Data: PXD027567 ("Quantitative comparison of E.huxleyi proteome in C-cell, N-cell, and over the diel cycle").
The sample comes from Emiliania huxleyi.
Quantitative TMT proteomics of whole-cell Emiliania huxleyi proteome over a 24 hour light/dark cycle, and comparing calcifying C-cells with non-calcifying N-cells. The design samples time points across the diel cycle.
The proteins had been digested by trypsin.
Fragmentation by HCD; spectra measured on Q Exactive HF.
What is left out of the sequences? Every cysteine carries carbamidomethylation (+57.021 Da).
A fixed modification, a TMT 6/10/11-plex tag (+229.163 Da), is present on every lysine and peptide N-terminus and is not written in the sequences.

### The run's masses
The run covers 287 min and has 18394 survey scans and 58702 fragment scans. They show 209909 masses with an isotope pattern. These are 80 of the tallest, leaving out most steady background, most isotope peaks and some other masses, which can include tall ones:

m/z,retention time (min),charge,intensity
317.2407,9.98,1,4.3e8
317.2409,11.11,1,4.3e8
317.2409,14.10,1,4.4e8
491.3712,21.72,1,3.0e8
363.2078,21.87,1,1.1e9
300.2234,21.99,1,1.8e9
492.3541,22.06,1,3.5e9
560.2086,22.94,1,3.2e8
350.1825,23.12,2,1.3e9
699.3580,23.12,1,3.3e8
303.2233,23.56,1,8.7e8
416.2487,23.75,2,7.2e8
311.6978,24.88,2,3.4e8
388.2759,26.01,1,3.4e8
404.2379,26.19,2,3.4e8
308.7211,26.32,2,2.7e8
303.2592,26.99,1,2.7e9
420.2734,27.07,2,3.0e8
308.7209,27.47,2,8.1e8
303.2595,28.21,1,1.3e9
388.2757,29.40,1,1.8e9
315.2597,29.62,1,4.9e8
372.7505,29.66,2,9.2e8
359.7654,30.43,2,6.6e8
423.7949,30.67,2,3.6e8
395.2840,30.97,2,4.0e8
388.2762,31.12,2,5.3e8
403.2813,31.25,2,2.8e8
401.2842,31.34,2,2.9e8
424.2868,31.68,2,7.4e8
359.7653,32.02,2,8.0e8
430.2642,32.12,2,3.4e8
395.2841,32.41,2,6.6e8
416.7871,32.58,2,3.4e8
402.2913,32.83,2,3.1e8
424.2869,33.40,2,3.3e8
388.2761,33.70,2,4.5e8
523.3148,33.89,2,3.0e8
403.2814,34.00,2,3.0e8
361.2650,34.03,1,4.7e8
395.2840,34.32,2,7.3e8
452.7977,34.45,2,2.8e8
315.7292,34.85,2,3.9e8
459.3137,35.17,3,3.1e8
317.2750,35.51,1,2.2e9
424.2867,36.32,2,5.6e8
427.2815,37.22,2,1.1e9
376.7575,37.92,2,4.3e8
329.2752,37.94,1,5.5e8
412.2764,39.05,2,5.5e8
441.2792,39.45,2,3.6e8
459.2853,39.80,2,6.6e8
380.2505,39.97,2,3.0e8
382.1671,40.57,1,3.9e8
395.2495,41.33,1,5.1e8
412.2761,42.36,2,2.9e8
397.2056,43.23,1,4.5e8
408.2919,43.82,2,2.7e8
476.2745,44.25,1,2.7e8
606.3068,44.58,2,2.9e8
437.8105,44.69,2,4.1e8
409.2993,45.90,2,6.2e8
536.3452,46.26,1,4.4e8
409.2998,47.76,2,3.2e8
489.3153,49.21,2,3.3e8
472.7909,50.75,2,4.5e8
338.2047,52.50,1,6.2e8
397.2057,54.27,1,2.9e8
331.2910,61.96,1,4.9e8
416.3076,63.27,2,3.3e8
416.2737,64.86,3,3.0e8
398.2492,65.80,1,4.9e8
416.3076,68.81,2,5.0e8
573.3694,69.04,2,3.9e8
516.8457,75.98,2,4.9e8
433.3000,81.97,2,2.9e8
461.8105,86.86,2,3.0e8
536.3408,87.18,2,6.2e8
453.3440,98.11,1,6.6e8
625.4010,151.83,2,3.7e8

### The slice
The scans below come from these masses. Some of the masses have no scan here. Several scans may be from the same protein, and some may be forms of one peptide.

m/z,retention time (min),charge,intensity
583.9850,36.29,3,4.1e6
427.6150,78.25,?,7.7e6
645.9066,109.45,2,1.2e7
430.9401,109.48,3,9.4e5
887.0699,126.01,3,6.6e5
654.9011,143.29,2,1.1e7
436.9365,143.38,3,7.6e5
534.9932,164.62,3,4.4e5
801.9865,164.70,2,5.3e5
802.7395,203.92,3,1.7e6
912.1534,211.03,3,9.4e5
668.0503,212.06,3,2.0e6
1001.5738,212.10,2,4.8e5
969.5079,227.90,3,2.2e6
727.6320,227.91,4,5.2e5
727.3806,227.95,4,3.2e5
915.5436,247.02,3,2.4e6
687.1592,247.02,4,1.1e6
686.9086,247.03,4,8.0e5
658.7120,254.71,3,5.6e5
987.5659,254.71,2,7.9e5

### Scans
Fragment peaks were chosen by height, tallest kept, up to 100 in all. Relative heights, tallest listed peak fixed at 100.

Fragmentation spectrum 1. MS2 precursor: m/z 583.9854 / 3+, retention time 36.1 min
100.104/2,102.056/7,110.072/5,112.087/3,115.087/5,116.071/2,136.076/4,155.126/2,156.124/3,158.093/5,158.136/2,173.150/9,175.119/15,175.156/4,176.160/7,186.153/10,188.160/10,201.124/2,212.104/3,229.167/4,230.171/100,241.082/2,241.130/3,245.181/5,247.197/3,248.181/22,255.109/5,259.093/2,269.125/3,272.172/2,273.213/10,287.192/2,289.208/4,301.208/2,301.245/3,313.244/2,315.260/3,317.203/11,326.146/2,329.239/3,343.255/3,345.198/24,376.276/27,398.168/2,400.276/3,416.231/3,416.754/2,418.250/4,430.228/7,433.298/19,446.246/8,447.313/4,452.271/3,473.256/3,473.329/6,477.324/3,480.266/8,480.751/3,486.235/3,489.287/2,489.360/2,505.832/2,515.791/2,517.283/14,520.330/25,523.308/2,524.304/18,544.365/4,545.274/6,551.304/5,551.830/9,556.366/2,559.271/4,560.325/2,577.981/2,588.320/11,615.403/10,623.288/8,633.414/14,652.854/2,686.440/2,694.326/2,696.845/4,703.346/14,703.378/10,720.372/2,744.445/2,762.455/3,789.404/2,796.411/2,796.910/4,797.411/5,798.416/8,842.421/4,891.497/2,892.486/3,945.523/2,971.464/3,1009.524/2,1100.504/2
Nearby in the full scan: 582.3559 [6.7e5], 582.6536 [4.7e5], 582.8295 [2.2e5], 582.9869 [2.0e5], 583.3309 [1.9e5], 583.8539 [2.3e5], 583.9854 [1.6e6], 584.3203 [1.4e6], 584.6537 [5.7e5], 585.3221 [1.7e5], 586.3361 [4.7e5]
Top hit: DTAADREELSGK
Confidence in the match: confident, 99%
Source protein: Bifunctional phosphoribosylaminoimidazolecarboxamide formyltransferase (EMIHUDRAFT_424199, R1ELN4)
Assigned peaks: 102.056 is imm. E, 112.087 is imm. R-NH3, 230.171 is tag ion, 317.203 is a1, 345.198 is b1, 376.276 is y1, 418.250 is a2, 430.228 is b6++, 433.298 is y2, 446.246 is b2, 486.235 is b7-NH3++, 489.287 is a3, 515.791 is y7-NH3++, 517.283 is b3, 520.330 is y3, 524.304 is y7++, 559.271 is b8++, 560.325 is a4, 577.981 is prec-H2O+++, 588.320 is b4, 615.403 is y4-H2O, 633.414 is y4, 652.854 is y10++, 703.346 is b5, 703.378 is y11++, 744.445 is y5-H2O, 762.455 is y5, 842.421 is b6-NH3, 891.497 is y6, 971.464 is b7-NH3, 1100.504 is b8-NH3

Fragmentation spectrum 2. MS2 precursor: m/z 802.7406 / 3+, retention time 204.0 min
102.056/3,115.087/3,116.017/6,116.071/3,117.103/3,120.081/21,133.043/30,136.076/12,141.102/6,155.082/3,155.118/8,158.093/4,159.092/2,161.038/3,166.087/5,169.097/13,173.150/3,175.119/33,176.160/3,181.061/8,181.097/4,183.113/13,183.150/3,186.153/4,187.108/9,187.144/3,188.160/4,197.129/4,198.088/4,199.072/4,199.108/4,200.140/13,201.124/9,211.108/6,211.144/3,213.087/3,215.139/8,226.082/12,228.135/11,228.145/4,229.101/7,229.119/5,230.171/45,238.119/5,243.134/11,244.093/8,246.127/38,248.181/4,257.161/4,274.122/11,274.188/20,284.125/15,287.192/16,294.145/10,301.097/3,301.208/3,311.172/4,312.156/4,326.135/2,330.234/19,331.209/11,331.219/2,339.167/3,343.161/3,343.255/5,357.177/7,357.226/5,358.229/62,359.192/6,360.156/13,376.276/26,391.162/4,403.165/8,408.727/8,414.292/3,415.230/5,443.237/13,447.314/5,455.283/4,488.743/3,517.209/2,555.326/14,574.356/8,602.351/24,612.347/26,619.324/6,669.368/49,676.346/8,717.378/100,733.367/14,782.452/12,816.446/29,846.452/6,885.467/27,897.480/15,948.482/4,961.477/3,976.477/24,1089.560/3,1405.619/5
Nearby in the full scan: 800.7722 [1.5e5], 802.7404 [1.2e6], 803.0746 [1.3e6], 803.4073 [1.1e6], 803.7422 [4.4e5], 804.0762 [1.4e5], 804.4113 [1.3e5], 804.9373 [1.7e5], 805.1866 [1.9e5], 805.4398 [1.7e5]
Top hit: GAPFDVCIENIDIGGPTM(+15.99)VR
Confidence in the match: confident, 99%
Source protein: Bifunctional phosphoribosylaminoimidazolecarboxamide formyltransferase (EMIHUDRAFT_424199, R1ELN4)
Assigned peaks: 102.056 is imm. E, 120.081 is imm. F, 133.043 is imm. C(cam), 158.093 is y1-NH3, 175.119 is y1, 228.135 is internal-IGG, 230.171 is tag ion, 257.161 is y2-NH3, 274.188 is y2, 287.192 is b1, 330.234 is a2, 339.167 is internal-IEN-H2O, 343.161 is internal-NID, 357.177 is internal-IEN, 357.226 is y3-CH4SO, 358.229 is b2, 360.156 is internal-PFD, 403.165 is internal-CIE, 455.283 is b3, 517.209 is internal-CIEN, 555.326 is y5-CH4SO, 574.356 is a4, 602.351 is b4, 612.347 is y6-CH4SO, 619.324 is y5, 669.368 is y7-CH4SO, 676.346 is y6, 717.378 is b5, 733.367 is y7, 782.452 is y8-CH4SO, 816.446 is b6, 846.452 is y8, 897.480 is y9-CH4SO, 948.482 is a7, 961.477 is y9, 976.477 is b7, 1089.560 is b8

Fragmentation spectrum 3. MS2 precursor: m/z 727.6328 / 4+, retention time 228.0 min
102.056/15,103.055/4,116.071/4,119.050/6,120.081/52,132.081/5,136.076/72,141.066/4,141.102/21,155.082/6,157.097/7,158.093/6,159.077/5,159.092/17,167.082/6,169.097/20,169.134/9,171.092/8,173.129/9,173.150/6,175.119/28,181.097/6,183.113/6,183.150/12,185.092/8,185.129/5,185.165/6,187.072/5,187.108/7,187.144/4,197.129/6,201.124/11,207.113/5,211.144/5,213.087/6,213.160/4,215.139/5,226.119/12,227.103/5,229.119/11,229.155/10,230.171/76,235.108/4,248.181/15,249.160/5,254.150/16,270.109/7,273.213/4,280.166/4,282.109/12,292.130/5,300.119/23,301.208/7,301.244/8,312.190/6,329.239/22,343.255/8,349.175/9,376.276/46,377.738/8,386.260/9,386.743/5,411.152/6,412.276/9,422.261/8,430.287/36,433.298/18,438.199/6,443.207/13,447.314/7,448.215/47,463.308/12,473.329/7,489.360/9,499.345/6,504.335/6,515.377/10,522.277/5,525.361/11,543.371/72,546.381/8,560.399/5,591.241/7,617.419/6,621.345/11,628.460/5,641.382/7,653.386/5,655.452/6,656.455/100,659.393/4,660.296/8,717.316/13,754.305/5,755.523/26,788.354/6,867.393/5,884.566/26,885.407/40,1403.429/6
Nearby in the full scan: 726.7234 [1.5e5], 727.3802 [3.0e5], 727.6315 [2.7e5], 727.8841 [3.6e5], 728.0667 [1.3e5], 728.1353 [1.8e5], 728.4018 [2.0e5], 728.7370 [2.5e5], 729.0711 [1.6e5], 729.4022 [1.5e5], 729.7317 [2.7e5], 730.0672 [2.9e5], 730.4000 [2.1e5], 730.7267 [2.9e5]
Top hit: VTILVEPSDYAGYLASLPAGPDGSER with an M+1 precursor
Confidence in the match: fairly confident, 90%
Source protein: Bifunctional phosphoribosylaminoimidazolecarboxamide formyltransferase (EMIHUDRAFT_424199, R1ELN4)
Assigned peaks: 102.056 is imm. E, 136.076 is imm. Y, 141.066 is internal-AS-H2O, 141.102 is internal-PA-CO, 155.082 is internal-GP, 157.097 is internal-PS-CO, 158.093 is y1-NH3, 159.077 is internal-AS, 167.082 is internal-PS-H2O, 169.097 is internal-PA, 173.129 is internal-SL-CO, 175.119 is y1, 183.113 is internal-SL-H2O, 183.150 is internal-LP-CO, 185.092 is internal-PS, 185.129 is internal-LA, 185.165 is internal-LV-CO, 187.144 is internal-TI-CO, 197.129 is internal-TI-H2O, 201.124 is internal-SL, 207.113 is internal-YA-CO, 211.144 is internal-LP, 213.087 is internal-PD, 213.160 is internal-LV, 215.139 is internal-TI, 226.119 is internal-PAG, 227.103 is internal-EP, 229.119 is internal-VE, 230.171 is tag ion, 235.108 is internal-YA, 270.109 is internal-GPD, 282.109 is internal-PSD-H2O, 292.130 is internal-YAG, 300.119 is internal-PSD, 301.244 is a1, 329.239 is b1, 412.276 is b2-H2O, 430.287 is b2, 438.199 is internal-PAGPD, 443.207 is y9++, 448.215 is y4, 515.377 is a3, 525.361 is b3-H2O, 543.371 is b3, 591.241 is internal-PSDYAG, 628.460 is a4, 656.455 is b4, 660.296 is y6, 717.316 is y7, 755.523 is b5, 788.354 is y8, 867.393 is y9-H2O, 884.566 is b6, 885.407 is y9

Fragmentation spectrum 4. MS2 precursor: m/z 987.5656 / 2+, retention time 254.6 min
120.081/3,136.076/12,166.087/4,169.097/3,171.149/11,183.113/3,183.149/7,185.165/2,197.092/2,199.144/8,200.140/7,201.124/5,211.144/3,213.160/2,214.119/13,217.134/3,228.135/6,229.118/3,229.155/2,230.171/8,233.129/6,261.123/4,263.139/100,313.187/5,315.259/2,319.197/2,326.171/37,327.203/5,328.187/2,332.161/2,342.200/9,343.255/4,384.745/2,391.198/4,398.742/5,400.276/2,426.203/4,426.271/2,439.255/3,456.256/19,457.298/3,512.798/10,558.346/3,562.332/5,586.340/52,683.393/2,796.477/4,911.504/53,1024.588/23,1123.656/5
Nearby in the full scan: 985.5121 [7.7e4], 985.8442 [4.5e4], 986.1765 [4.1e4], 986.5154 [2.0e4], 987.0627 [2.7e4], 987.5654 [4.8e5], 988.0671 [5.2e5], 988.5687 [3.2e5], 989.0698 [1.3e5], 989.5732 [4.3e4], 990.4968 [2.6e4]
Top hit: LGGEPIDLVVVNLYPF
Confidence in the match: confident, 99%
Source protein: Bifunctional phosphoribosylaminoimidazolecarboxamide formyltransferase (EMIHUDRAFT_424199, R1ELN4)
Assigned peaks: 120.081 is imm. F, 136.076 is imm. Y, 166.087 is y1, 171.149 is internal-VV-CO, 183.149 is internal-PI-CO, 185.165 is internal-LV-CO, 199.144 is internal-VV, 200.140 is internal-NL-CO, 201.124 is internal-ID-CO, 211.144 is internal-PI, 213.160 is internal-LV, 214.119 is internal-VN, 228.135 is internal-NL, 229.118 is internal-ID, 230.171 is tag ion, 233.129 is internal-YP-CO, 261.123 is internal-YP, 263.139 is y2, 313.187 is internal-VVN, 315.259 is a1, 326.171 is internal-PID, 327.203 is internal-VNL, 328.187 is internal-DLV, 342.200 is internal-IDL, 343.255 is b1, 391.198 is internal-NLY, 400.276 is b2, 426.203 is y3, 426.271 is internal-VVNL, 439.255 is internal-PIDL, 457.298 is b3, 558.346 is a4, 586.340 is b4, 683.393 is b5, 796.477 is b6, 911.504 is b7, 1024.588 is b8, 1123.656 is b9

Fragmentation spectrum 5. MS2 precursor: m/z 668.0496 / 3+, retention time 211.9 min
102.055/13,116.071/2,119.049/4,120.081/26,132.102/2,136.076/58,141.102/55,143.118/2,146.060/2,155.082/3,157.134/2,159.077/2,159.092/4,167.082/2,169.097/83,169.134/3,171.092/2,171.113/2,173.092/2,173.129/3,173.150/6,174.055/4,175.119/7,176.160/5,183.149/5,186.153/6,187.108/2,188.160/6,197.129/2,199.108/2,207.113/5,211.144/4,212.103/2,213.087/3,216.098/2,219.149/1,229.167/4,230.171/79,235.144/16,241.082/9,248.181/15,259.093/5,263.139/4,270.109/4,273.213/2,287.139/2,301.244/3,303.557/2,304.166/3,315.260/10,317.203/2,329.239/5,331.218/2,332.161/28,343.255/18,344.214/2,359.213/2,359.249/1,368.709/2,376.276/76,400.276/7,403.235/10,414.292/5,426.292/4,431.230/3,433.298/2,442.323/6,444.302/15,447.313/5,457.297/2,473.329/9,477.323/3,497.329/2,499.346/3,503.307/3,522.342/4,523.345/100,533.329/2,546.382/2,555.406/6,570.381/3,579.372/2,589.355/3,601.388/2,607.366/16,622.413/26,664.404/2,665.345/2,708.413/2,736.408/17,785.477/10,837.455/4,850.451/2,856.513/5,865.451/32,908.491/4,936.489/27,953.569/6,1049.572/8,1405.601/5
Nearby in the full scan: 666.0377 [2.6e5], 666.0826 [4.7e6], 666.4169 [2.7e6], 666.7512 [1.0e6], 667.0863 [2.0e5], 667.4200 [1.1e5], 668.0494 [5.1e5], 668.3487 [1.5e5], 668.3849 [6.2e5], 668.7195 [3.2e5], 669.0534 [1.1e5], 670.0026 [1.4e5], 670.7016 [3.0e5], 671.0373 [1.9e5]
Top hit: LTYEEALPAYVFK
Confidence in the match: confident, 99%
Source protein: Uncharacterized protein (EMIHUDRAFT_439283, R1B3G3)
Assigned peaks: 102.055 is imm. E, 120.081 is imm. F, 136.076 is imm. Y, 141.102 is internal-PA-CO, 169.097 is internal-PA, 183.149 is internal-LP-CO, 211.144 is internal-LP, 230.171 is tag ion, 235.144 is internal-YV-CO, 241.082 is internal-EE-H2O, 259.093 is internal-EE, 263.139 is internal-YV, 315.260 is a1, 332.161 is internal-PAY, 343.255 is b1, 359.249 is y1-NH3, 376.276 is y1, 426.292 is b2-H2O, 431.230 is internal-PAYV, 444.302 is b2, 523.345 is y2, 579.372 is a3, 589.355 is b3-H2O, 607.366 is b3, 622.413 is y3, 708.413 is a4, 736.408 is b4, 785.477 is y4, 837.455 is a5, 856.513 is y5, 865.451 is b5, 908.491 is a6, 936.489 is b6, 953.569 is y6, 1049.572 is b7

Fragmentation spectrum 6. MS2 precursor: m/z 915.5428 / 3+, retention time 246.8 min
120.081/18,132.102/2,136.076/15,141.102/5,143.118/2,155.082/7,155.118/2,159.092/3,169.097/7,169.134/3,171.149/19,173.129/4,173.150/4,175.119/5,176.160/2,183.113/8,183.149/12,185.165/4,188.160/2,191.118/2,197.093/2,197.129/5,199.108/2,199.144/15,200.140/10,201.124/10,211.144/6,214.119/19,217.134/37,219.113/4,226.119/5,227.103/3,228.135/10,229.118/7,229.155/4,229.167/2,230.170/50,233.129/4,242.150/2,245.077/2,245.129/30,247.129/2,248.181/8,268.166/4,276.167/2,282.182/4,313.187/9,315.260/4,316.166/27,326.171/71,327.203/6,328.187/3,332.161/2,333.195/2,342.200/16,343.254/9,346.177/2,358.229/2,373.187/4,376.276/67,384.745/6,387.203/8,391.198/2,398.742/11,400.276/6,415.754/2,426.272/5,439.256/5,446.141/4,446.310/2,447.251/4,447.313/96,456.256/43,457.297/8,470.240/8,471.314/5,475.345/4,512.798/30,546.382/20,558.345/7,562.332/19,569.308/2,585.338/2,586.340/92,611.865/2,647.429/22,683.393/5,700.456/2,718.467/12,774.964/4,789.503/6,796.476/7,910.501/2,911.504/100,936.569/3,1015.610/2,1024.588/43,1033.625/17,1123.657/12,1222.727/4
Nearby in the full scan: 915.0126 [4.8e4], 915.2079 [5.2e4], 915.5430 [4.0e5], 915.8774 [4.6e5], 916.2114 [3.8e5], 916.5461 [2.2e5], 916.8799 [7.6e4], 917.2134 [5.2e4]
Compared with scan 4, the neutral mass is about 770.49 Da heavier. The peaks in common include that scan's b2, b3, b4, b5, b6, b7, b8 and b9. Moved by the same mass: scan 4's y1 to 936.569 (y7 here), y2 to 1033.625 (y8 here).
Top hit: LGGEPIDLVVVNLYPFAATVAK
Confidence in the match: confident, 99%
Source protein: Bifunctional phosphoribosylaminoimidazolecarboxamide formyltransferase (EMIHUDRAFT_424199, R1ELN4)
Assigned peaks: 120.081 is imm. F, 136.076 is imm. Y, 171.149 is internal-VV-CO, 173.129 is internal-TV-CO, 183.113 is internal-TV-H2O, 183.149 is internal-PI-CO, 191.118 is internal-FA-CO, 199.108 is internal-EP-CO, 199.144 is internal-VV, 200.140 is internal-NL-CO, 201.124 is internal-TV, 211.144 is internal-PI, 214.119 is internal-VN, 217.134 is internal-PF-CO, 219.113 is internal-FA, 227.103 is internal-EP, 228.135 is internal-NL, 229.118 is internal-ID, 230.170 is tag ion, 245.129 is internal-PF, 313.187 is internal-VVN, 315.260 is a1, 316.166 is internal-PFA, 326.171 is internal-PID, 327.203 is internal-VNL, 328.187 is internal-DLV, 342.200 is internal-IDL, 343.254 is b1, 376.276 is y1, 387.203 is internal-PFAA, 391.198 is internal-NLY, 400.276 is b2, 426.272 is internal-VVNL, 439.256 is internal-PIDL, 447.313 is y2, 457.297 is b3, 546.382 is y3, 558.345 is a4, 586.340 is b4, 647.429 is y4, 683.393 is b5, 700.456 is y5-H2O, 718.467 is y5, 789.503 is y6, 796.476 is b6, 911.504 is b7, 936.569 is y7, 1015.610 is y8-H2O, 1024.588 is b8, 1033.625 is y8, 1123.657 is b9, 1222.727 is b10

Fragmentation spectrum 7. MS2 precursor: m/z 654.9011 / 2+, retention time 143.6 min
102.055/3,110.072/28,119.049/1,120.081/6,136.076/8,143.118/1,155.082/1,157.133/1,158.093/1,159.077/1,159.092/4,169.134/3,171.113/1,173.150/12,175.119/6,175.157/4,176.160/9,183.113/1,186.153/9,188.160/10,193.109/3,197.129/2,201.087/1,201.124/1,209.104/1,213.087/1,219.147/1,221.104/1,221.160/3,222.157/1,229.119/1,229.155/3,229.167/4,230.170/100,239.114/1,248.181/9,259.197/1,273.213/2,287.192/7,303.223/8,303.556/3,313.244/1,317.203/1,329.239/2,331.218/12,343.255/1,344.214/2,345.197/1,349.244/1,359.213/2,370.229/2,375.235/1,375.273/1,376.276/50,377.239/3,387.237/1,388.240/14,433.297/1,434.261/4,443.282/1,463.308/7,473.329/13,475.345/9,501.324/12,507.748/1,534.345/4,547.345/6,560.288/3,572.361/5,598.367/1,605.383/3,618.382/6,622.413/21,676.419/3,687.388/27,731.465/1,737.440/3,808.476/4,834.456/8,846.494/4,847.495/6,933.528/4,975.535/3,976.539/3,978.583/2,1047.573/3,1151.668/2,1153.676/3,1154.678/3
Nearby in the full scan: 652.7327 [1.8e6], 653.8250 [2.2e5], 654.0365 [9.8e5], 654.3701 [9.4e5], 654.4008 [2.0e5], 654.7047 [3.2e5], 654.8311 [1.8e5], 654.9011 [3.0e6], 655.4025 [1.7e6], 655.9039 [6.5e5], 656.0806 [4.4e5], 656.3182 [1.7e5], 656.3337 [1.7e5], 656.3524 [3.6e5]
Top hit: TGLADFVK
Confidence in the match: confident, 99%
Source protein: Bifunctional phosphoribosylaminoimidazolecarboxamide formyltransferase (EMIHUDRAFT_424199, R1ELN4)
Assigned peaks: 120.081 is imm. F, 230.170 is tag ion, 303.223 is a1, 331.218 is b1, 370.229 is b2-H2O, 376.276 is y1, 388.240 is b2, 473.329 is a3, 475.345 is y2, 501.324 is b3, 572.361 is b4, 605.383 is y3-NH3, 622.413 is y3, 687.388 is b5, 737.440 is y4, 808.476 is y5, 834.456 is b6, 933.528 is b7, 978.583 is y7

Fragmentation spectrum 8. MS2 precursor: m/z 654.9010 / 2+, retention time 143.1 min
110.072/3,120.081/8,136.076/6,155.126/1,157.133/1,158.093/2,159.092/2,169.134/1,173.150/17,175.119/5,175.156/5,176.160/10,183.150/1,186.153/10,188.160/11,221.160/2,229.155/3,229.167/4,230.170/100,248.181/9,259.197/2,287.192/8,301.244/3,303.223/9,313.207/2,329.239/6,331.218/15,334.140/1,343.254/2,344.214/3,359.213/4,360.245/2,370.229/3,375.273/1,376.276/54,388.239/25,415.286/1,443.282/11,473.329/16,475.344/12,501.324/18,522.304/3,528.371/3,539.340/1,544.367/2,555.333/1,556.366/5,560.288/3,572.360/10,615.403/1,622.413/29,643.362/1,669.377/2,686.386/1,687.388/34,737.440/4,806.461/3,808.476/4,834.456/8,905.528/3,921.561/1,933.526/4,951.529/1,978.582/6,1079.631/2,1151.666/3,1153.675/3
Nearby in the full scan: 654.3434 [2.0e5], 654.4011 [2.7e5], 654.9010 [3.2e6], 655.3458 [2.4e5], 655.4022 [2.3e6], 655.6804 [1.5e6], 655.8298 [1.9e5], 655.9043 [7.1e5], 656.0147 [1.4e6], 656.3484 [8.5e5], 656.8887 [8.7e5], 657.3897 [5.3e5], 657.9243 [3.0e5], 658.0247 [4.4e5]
The same precursor as scan 7. The peaks in common include that scan's b6, b7, y1, y2, y3, y4, y5 and y7.
Top hit: TGLADFVK
Confidence in the match: confident, 99%
Source protein: Bifunctional phosphoribosylaminoimidazolecarboxamide formyltransferase (EMIHUDRAFT_424199, R1ELN4)
Assigned peaks: 120.081 is imm. F, 230.170 is tag ion, 303.223 is a1, 331.218 is b1, 334.140 is internal-ADF, 360.245 is a2, 370.229 is b2-H2O, 376.276 is y1, 388.239 is b2, 473.329 is a3, 475.344 is y2, 501.324 is b3, 544.367 is a4, 572.360 is b4, 622.413 is y3, 669.377 is b5-H2O, 687.388 is b5, 737.440 is y4, 806.461 is a6, 808.476 is y5, 834.456 is b6, 905.528 is a7, 921.561 is y6, 933.526 is b7, 978.582 is y7

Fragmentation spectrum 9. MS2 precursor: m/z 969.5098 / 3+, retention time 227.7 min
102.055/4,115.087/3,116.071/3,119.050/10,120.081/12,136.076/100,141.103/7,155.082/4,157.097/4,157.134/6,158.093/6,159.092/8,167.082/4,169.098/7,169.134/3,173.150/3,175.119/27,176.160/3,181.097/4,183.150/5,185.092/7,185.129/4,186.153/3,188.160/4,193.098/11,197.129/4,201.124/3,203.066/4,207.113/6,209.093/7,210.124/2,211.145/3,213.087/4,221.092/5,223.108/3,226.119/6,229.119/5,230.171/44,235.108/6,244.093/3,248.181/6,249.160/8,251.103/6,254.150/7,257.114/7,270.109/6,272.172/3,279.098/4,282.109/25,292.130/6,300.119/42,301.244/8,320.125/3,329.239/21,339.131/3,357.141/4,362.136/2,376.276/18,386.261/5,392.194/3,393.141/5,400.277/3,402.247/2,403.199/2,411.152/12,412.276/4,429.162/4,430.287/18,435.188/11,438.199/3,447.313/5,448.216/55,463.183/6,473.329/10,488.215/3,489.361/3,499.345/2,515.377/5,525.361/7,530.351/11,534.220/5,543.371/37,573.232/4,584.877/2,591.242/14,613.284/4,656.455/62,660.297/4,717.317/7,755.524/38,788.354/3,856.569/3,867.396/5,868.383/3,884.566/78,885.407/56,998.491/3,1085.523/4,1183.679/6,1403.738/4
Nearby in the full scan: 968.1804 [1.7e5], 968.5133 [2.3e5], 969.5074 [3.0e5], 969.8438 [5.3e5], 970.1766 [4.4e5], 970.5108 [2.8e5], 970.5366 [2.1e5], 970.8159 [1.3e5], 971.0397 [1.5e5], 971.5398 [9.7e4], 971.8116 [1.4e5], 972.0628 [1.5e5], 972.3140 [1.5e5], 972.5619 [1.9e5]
Top hit: VTILVEPSDYAGYLASLPAGPDGSER
Confidence in the match: confident, 99%
Source protein: Bifunctional phosphoribosylaminoimidazolecarboxamide formyltransferase (EMIHUDRAFT_424199, R1ELN4)
Assigned peaks: 102.055 is imm. E, 136.076 is imm. Y, 141.103 is internal-PA-CO, 155.082 is internal-GP, 157.097 is internal-PS-CO, 157.134 is internal-LA-CO, 158.093 is y1-NH3, 167.082 is internal-PS-H2O, 169.098 is internal-PA, 175.119 is y1, 183.150 is internal-LP-CO, 185.092 is internal-PS, 185.129 is internal-LA, 193.098 is internal-GY-CO, 201.124 is internal-SL, 203.066 is internal-SD, 207.113 is internal-YA-CO, 211.145 is internal-LP, 213.087 is internal-PD, 221.092 is internal-GY, 226.119 is internal-PAG, 229.119 is internal-VE, 230.171 is tag ion, 235.108 is internal-YA, 251.103 is internal-DY-CO, 270.109 is internal-GPD, 279.098 is internal-DY, 282.109 is internal-PSD-H2O, 292.130 is internal-YAG, 300.119 is internal-PSD, 301.244 is a1, 329.239 is b1, 357.141 is internal-PDGS, 412.276 is b2-H2O, 429.162 is internal-EPSD, 430.287 is b2, 438.199 is internal-PAGPD, 448.216 is y4, 463.183 is internal-PSDY, 515.377 is a3, 525.361 is b3-H2O, 534.220 is internal-PSDYA, 543.371 is b3, 591.242 is internal-PSDYAG, 656.455 is b4, 660.297 is y6, 717.317 is y7, 755.524 is b5, 788.354 is y8, 856.569 is a6, 867.396 is y9-H2O, 868.383 is y9-NH3, 884.566 is b6, 885.407 is y9, 998.491 is y10, 1085.523 is y11, 1183.679 is b9

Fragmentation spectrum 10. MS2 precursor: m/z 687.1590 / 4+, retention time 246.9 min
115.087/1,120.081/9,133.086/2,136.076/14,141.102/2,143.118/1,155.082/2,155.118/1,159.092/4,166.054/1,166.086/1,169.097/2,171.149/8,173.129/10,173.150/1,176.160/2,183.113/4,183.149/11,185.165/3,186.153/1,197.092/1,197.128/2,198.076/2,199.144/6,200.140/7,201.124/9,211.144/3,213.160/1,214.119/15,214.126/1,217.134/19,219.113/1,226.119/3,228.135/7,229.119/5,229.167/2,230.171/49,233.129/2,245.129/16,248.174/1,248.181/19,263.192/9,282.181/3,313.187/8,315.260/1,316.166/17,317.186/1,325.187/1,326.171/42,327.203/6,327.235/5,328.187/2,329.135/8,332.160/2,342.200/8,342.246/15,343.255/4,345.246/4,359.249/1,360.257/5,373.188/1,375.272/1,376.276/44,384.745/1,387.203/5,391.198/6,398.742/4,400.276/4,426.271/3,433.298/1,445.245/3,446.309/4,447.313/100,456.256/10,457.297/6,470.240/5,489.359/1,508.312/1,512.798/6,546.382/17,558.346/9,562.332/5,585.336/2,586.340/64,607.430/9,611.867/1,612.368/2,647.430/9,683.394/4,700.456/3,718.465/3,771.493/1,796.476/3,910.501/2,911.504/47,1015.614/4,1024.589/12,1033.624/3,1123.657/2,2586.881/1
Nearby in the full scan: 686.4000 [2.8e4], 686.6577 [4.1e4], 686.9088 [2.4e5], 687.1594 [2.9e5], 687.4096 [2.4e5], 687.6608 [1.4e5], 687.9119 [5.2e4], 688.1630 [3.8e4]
Top hit: LGGEPIDLVVVNLYPFAATVAK with an M+1 precursor
Confidence in the match: confident, 99%
Source protein: Bifunctional phosphoribosylaminoimidazolecarboxamide formyltransferase (EMIHUDRAFT_424199, R1ELN4)
Assigned peaks: 120.081 is imm. F, 136.076 is imm. Y, 171.149 is internal-VV-CO, 173.129 is internal-TV-CO, 183.113 is internal-TV-H2O, 183.149 is internal-PI-CO, 185.165 is internal-LV-CO, 199.144 is internal-VV, 200.140 is internal-NL-CO, 201.124 is internal-TV, 211.144 is internal-PI, 213.160 is internal-LV, 214.119 is internal-VN, 217.134 is internal-PF-CO, 219.113 is internal-FA, 228.135 is internal-NL, 229.119 is internal-ID, 230.171 is tag ion, 245.129 is internal-PF, 313.187 is internal-VVN, 315.260 is a1, 316.166 is internal-PFA, 326.171 is internal-PID, 327.203 is internal-VNL, 328.187 is internal-DLV, 342.200 is internal-IDL, 343.255 is b1, 359.249 is y1-NH3, 376.276 is y1, 387.203 is internal-PFAA, 391.198 is internal-NLY, 400.276 is b2, 426.271 is internal-VVNL, 447.313 is y2, 457.297 is b3, 508.312 is y8-H2O++, 546.382 is y3, 558.346 is a4, 586.340 is b4, 647.430 is y4, 683.394 is b5, 700.456 is y5-H2O, 718.465 is y5, 771.493 is y6-H2O, 796.476 is b6, 911.504 is b7, 1015.614 is y8-H2O, 1024.589 is b8, 1033.624 is y8, 1123.657 is b9

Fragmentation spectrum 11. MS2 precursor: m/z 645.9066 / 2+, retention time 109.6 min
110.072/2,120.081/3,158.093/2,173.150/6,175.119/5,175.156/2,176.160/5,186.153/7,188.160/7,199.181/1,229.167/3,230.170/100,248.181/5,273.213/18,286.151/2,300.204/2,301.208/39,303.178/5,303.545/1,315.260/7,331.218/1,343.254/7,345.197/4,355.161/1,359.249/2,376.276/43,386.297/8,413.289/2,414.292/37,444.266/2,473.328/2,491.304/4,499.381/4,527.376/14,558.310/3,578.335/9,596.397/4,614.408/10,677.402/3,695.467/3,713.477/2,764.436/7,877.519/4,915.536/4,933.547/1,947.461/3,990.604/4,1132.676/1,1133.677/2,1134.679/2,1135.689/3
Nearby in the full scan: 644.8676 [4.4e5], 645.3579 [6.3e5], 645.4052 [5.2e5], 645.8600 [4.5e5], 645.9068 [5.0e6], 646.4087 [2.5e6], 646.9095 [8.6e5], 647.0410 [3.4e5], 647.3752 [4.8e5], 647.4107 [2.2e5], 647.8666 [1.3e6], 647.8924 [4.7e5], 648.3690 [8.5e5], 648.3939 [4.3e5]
Top hit: ALISVSDK
Confidence in the match: confident, 98%
Source protein: Bifunctional phosphoribosylaminoimidazolecarboxamide formyltransferase (EMIHUDRAFT_424199, R1ELN4)
Assigned peaks: 230.170 is tag ion, 273.213 is a1, 301.208 is b1, 359.249 is y1-NH3, 376.276 is y1, 386.297 is a2, 414.292 is b2, 491.304 is y2, 499.381 is a3, 527.376 is b3, 578.335 is y3, 596.397 is b4-H2O, 614.408 is b4, 677.402 is y4, 695.467 is b5-H2O, 713.477 is b5, 764.436 is y5, 877.519 is y6, 915.536 is b7, 990.604 is y7

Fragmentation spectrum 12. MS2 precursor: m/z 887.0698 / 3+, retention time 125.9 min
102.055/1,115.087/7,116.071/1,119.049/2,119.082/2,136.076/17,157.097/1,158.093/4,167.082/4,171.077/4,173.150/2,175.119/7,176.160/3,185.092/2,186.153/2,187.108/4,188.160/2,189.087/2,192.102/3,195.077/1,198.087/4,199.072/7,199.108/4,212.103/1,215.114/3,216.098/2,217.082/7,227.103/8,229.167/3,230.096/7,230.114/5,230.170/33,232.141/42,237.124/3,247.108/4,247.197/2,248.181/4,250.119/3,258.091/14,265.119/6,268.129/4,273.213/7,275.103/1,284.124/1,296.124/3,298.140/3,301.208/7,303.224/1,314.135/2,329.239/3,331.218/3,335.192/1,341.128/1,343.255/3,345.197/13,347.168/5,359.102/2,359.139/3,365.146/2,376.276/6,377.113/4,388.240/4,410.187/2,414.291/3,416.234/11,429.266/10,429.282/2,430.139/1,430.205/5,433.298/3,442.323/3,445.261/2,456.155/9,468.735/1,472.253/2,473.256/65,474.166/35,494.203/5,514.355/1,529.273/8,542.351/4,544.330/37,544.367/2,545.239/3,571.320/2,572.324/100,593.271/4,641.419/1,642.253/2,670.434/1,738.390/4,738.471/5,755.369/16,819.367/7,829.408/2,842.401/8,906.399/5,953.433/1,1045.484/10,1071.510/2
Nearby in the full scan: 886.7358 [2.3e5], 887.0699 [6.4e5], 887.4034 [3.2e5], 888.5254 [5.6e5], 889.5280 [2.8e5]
Top hit: DAGVPCTDVSEYTQSPEVM(+15.99)DGR with an M+1 precursor
Confidence in the match: confident, 99%
Source protein: Bifunctional phosphoribosylaminoimidazolecarboxamide formyltransferase (EMIHUDRAFT_424199, R1ELN4)
Assigned peaks: 102.055 is imm. E, 136.076 is imm. Y, 157.097 is internal-GV, 158.093 is y1-NH3, 167.082 is internal-SP-H2O, 175.119 is y1, 185.092 is internal-SP, 187.108 is internal-VS, 189.087 is internal-TD-CO, 198.087 is internal-QS-H2O, 199.072 is internal-TD-H2O, 199.108 is internal-PE-CO, 212.103 is internal-TQ-H2O, 215.114 is y2-NH3, 216.098 is internal-QS, 217.082 is internal-TD, 227.103 is internal-PE, 230.096 is internal-PC-CO, 230.114 is internal-TQ, 230.170 is tag ion, 232.141 is y2, 237.124 is internal-YT-CO, 247.108 is internal-YT-H2O, 258.091 is internal-PC, 265.119 is internal-YT, 296.124 is internal-SPE-H2O, 314.135 is internal-SPE, 341.128 is internal-PCT-H2O, 345.197 is b1, 347.168 is y3, 359.102 is internal-CTD-H2O, 359.139 is internal-PCT, 377.113 is internal-CTD, 388.240 is a2, 410.187 is y7++, 416.234 is b2, 430.205 is y4-CH4SO, 445.261 is a3, 473.256 is b3, 474.166 is internal-PCTD, 494.203 is y4, 529.273 is y5-CH4SO, 544.330 is a4, 572.324 is b4, 593.271 is y5, 755.369 is y7-CH4SO, 819.367 is y7, 829.408 is b6, 842.401 is y8-CH4SO, 906.399 is y8, 1045.484 is b8, 1071.510 is y10-CH4SO

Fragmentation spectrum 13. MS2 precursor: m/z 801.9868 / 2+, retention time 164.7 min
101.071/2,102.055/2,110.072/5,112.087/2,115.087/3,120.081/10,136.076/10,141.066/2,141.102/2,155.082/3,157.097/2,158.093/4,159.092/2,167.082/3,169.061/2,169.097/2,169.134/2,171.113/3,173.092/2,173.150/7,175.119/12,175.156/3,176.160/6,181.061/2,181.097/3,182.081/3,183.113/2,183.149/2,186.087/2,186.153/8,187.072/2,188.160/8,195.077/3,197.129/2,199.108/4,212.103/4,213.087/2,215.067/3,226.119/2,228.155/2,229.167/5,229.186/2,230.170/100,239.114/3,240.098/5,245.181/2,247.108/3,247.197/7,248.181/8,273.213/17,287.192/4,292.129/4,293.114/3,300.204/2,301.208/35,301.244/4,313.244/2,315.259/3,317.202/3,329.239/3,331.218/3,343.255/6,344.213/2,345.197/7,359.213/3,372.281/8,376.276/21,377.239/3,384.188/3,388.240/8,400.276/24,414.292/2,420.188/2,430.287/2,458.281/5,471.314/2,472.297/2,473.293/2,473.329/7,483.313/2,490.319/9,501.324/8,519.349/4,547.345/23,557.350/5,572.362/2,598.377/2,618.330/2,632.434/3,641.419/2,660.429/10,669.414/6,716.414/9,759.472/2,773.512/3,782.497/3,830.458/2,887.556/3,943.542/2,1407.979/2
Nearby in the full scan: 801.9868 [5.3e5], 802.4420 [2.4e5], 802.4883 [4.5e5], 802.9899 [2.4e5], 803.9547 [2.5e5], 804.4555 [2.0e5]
Top hit: AVFIINPENK
Confidence in the match: confident, 99%
Source protein: Thioredoxin domain-containing protein (EHUX00137_LOCUS39413, A0A7S3TJ72)
Assigned peaks: 102.055 is imm. E, 120.081 is imm. F, 230.170 is tag ion, 273.213 is a1, 301.208 is b1, 372.281 is a2, 376.276 is y1, 400.276 is b2, 473.293 is y2-NH3, 490.319 is y2, 519.349 is a3, 547.345 is b3, 632.434 is a4, 660.429 is b4, 716.414 is y4, 773.512 is b5, 830.458 is y5, 887.556 is b6, 943.542 is y6

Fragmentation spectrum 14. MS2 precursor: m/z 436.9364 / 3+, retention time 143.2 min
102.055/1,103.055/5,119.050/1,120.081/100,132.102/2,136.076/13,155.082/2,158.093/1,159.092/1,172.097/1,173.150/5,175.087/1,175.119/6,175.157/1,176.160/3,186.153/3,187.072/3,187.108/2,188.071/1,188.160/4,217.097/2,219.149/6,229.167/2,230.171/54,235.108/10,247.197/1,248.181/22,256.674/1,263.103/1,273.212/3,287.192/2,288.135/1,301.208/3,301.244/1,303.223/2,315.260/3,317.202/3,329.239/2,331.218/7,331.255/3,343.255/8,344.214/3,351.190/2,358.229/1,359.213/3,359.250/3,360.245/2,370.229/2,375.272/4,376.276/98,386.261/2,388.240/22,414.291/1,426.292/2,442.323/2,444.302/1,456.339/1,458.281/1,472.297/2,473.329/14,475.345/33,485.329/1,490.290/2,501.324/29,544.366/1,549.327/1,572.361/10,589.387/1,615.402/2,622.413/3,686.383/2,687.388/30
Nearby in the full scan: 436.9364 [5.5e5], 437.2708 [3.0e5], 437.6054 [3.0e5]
The same neutral mass as scan 8, in a different charge state and at about the same time. The peaks in common include scan 8's b1, b2, b3, b4, b5, y1, y2 and y3.
Top hit: TGLADFVK
Confidence in the match: confident, 99%
Source protein: Bifunctional phosphoribosylaminoimidazolecarboxamide formyltransferase (EMIHUDRAFT_424199, R1ELN4)
Assigned peaks: 120.081 is imm. F, 187.072 is internal-AD, 230.171 is tag ion, 235.108 is internal-DF-CO, 263.103 is internal-DF, 303.223 is a1, 331.218 is b1, 359.250 is y1-NH3, 360.245 is a2, 370.229 is b2-H2O, 376.276 is y1, 388.240 is b2, 473.329 is a3, 475.345 is y2, 501.324 is b3, 544.366 is a4, 572.361 is b4, 622.413 is y3, 687.388 is b5

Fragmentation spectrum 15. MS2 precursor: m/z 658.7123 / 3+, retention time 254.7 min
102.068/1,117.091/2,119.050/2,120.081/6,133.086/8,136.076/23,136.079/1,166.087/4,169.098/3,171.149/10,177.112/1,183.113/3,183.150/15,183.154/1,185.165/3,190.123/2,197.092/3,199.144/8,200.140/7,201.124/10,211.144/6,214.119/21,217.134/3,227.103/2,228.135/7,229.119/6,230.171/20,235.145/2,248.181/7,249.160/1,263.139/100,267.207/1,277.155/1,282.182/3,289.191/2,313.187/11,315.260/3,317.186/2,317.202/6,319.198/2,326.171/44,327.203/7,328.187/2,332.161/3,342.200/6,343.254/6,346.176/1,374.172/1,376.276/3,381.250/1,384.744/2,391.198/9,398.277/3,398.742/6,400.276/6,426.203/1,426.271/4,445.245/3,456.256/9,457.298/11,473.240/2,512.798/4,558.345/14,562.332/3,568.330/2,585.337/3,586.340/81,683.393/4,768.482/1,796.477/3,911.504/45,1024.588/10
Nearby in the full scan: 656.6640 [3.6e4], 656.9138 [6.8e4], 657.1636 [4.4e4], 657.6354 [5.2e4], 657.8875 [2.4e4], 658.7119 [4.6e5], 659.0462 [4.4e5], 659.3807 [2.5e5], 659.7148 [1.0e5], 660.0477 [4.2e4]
The same neutral mass as scan 4, at another charge and at about the same time. Shared peaks include scan 4's b4, b5, b6, b7, b8, y1, y2 and y3.
Top hit: LGGEPIDLVVVNLYPF
Confidence in the match: confident, 99%
Source protein: Bifunctional phosphoribosylaminoimidazolecarboxamide formyltransferase (EMIHUDRAFT_424199, R1ELN4)
Assigned peaks: 120.081 is imm. F, 136.076 is imm. Y, 166.087 is y1, 171.149 is internal-VV-CO, 183.150 is internal-PI-CO, 199.144 is internal-VV, 200.140 is internal-NL-CO, 201.124 is internal-ID-CO, 211.144 is internal-PI, 214.119 is internal-VN, 227.103 is internal-EP, 228.135 is internal-NL, 229.119 is internal-ID, 230.171 is tag ion, 249.160 is internal-LY-CO, 263.139 is y2, 277.155 is internal-LY, 313.187 is internal-VVN, 315.260 is a1, 326.171 is internal-PID, 327.203 is internal-VNL, 328.187 is internal-DLV, 342.200 is internal-IDL, 343.254 is b1, 391.198 is internal-NLY, 400.276 is b2, 426.203 is y3, 426.271 is internal-VVNL, 457.298 is b3, 558.345 is a4, 568.330 is b4-H2O, 586.340 is b4, 683.393 is b5, 768.482 is a6, 796.477 is b6, 911.504 is b7, 1024.588 is b8

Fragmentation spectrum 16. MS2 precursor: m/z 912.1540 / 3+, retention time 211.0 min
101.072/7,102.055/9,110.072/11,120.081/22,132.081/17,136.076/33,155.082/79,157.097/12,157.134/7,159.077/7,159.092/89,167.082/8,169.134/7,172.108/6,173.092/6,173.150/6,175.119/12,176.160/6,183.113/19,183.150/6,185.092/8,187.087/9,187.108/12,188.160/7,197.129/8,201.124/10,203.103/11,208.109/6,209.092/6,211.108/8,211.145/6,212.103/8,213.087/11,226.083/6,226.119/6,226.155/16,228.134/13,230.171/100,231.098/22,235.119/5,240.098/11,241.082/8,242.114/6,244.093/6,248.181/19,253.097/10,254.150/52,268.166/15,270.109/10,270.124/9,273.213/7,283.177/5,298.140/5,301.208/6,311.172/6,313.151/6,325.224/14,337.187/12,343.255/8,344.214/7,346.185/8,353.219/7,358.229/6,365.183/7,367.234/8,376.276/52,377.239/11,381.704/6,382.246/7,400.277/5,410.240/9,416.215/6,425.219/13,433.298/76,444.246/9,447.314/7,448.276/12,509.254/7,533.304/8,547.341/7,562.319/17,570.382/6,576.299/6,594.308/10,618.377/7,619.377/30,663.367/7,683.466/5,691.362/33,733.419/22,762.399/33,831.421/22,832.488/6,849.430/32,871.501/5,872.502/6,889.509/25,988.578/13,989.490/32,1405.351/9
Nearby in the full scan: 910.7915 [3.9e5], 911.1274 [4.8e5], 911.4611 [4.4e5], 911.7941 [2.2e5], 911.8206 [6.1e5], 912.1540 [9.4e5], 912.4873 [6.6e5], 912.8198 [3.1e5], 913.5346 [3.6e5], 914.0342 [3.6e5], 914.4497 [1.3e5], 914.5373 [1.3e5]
Top hit: FANEASWTEVQPGVVGVNWGK with an M+1 precursor
Confidence in the match: confident, 99%
Source protein: Uncharacterized protein (EMIHUDRAFT_439283, R1B3G3)
Assigned peaks: 101.072 is imm. Q, 102.055 is imm. E, 120.081 is imm. F, 159.092 is imm. W, 230.171 is tag ion, 254.150 is internal-PGV, 353.219 is internal-PGVV, 376.276 is y1, 377.239 is b1, 410.240 is internal-PGVVG, 433.298 is y2, 448.276 is b2, 562.319 is b3, 619.377 is y3, 663.367 is a4, 691.362 is b4, 733.419 is y4, 762.399 is b5, 831.421 is b6-H2O, 832.488 is y5, 849.430 is b6, 889.509 is y6, 988.578 is y7

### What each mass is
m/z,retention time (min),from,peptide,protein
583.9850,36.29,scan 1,DTAADREELSGK,Bifunctional phosphoribosylaminoimidazolecarboxamide formyltransferase (R1ELN4)
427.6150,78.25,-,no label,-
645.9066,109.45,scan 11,ALISVSDK,Bifunctional phosphoribosylaminoimidazolecarboxamide formyltransferase (R1ELN4)
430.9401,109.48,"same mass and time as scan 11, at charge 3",ALISVSDK,Bifunctional phosphoribosylaminoimidazolecarboxamide formyltransferase (R1ELN4)
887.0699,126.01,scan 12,DAGVPCTDVSEYTQSPEVM(+15.99)DGR with an M+1 precursor,Bifunctional phosphoribosylaminoimidazolecarboxamide formyltransferase (R1ELN4)
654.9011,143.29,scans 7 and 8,TGLADFVK,Bifunctional phosphoribosylaminoimidazolecarboxamide formyltransferase (R1ELN4)
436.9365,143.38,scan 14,TGLADFVK,Bifunctional phosphoribosylaminoimidazolecarboxamide formyltransferase (R1ELN4)
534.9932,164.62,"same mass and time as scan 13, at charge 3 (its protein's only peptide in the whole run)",AVFIINPENK,Thioredoxin domain-containing protein (A0A7S3TJ72) (rests on one peptide)
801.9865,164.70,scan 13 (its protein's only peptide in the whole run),AVFIINPENK,Thioredoxin domain-containing protein (A0A7S3TJ72) (rests on one peptide)
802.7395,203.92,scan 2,GAPFDVCIENIDIGGPTM(+15.99)VR,Bifunctional phosphoribosylaminoimidazolecarboxamide formyltransferase (R1ELN4)
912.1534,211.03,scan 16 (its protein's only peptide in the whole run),FANEASWTEVQPGVVGVNWGK with an M+1 precursor,Uncharacterized protein (R1B3G3) (rests on one peptide)
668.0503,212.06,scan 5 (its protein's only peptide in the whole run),LTYEEALPAYVFK,Uncharacterized protein (R1B3G3) (rests on one peptide)
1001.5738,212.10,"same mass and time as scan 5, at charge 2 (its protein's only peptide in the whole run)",LTYEEALPAYVFK,Uncharacterized protein (R1B3G3) (rests on one peptide)
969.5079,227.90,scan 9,VTILVEPSDYAGYLASLPAGPDGSER,Bifunctional phosphoribosylaminoimidazolecarboxamide formyltransferase (R1ELN4)
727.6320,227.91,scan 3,VTILVEPSDYAGYLASLPAGPDGSER with an M+1 precursor,Bifunctional phosphoribosylaminoimidazolecarboxamide formyltransferase (R1ELN4)
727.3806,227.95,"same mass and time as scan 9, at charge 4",VTILVEPSDYAGYLASLPAGPDGSER,Bifunctional phosphoribosylaminoimidazolecarboxamide formyltransferase (R1ELN4)
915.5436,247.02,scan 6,LGGEPIDLVVVNLYPFAATVAK,Bifunctional phosphoribosylaminoimidazolecarboxamide formyltransferase (R1ELN4)
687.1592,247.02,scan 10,LGGEPIDLVVVNLYPFAATVAK with an M+1 precursor,Bifunctional phosphoribosylaminoimidazolecarboxamide formyltransferase (R1ELN4)
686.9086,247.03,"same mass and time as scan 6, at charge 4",LGGEPIDLVVVNLYPFAATVAK,Bifunctional phosphoribosylaminoimidazolecarboxamide formyltransferase (R1ELN4)
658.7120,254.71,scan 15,LGGEPIDLVVVNLYPF,Bifunctional phosphoribosylaminoimidazolecarboxamide formyltransferase (R1ELN4)
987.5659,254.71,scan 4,LGGEPIDLVVVNLYPF,Bifunctional phosphoribosylaminoimidazolecarboxamide formyltransferase (R1ELN4)

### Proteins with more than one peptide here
- Scans 1, 2, 3, 4, 6, 7, 8, 9, 10, 11, 12, 14 and 15: 8 peptides of Bifunctional phosphoribosylaminoimidazolecarboxamide formyltransferase (EMIHUDRAFT_424199, R1ELN4). These scans cover residues 5-20, 41-62, 78-131 and 140-165 of its 581 residues.
- Scans 5 and 16: 2 peptides of Uncharacterized protein (EMIHUDRAFT_439283, R1B3G3). These scans cover residues 30-50 and 182-194 of its 202 residues.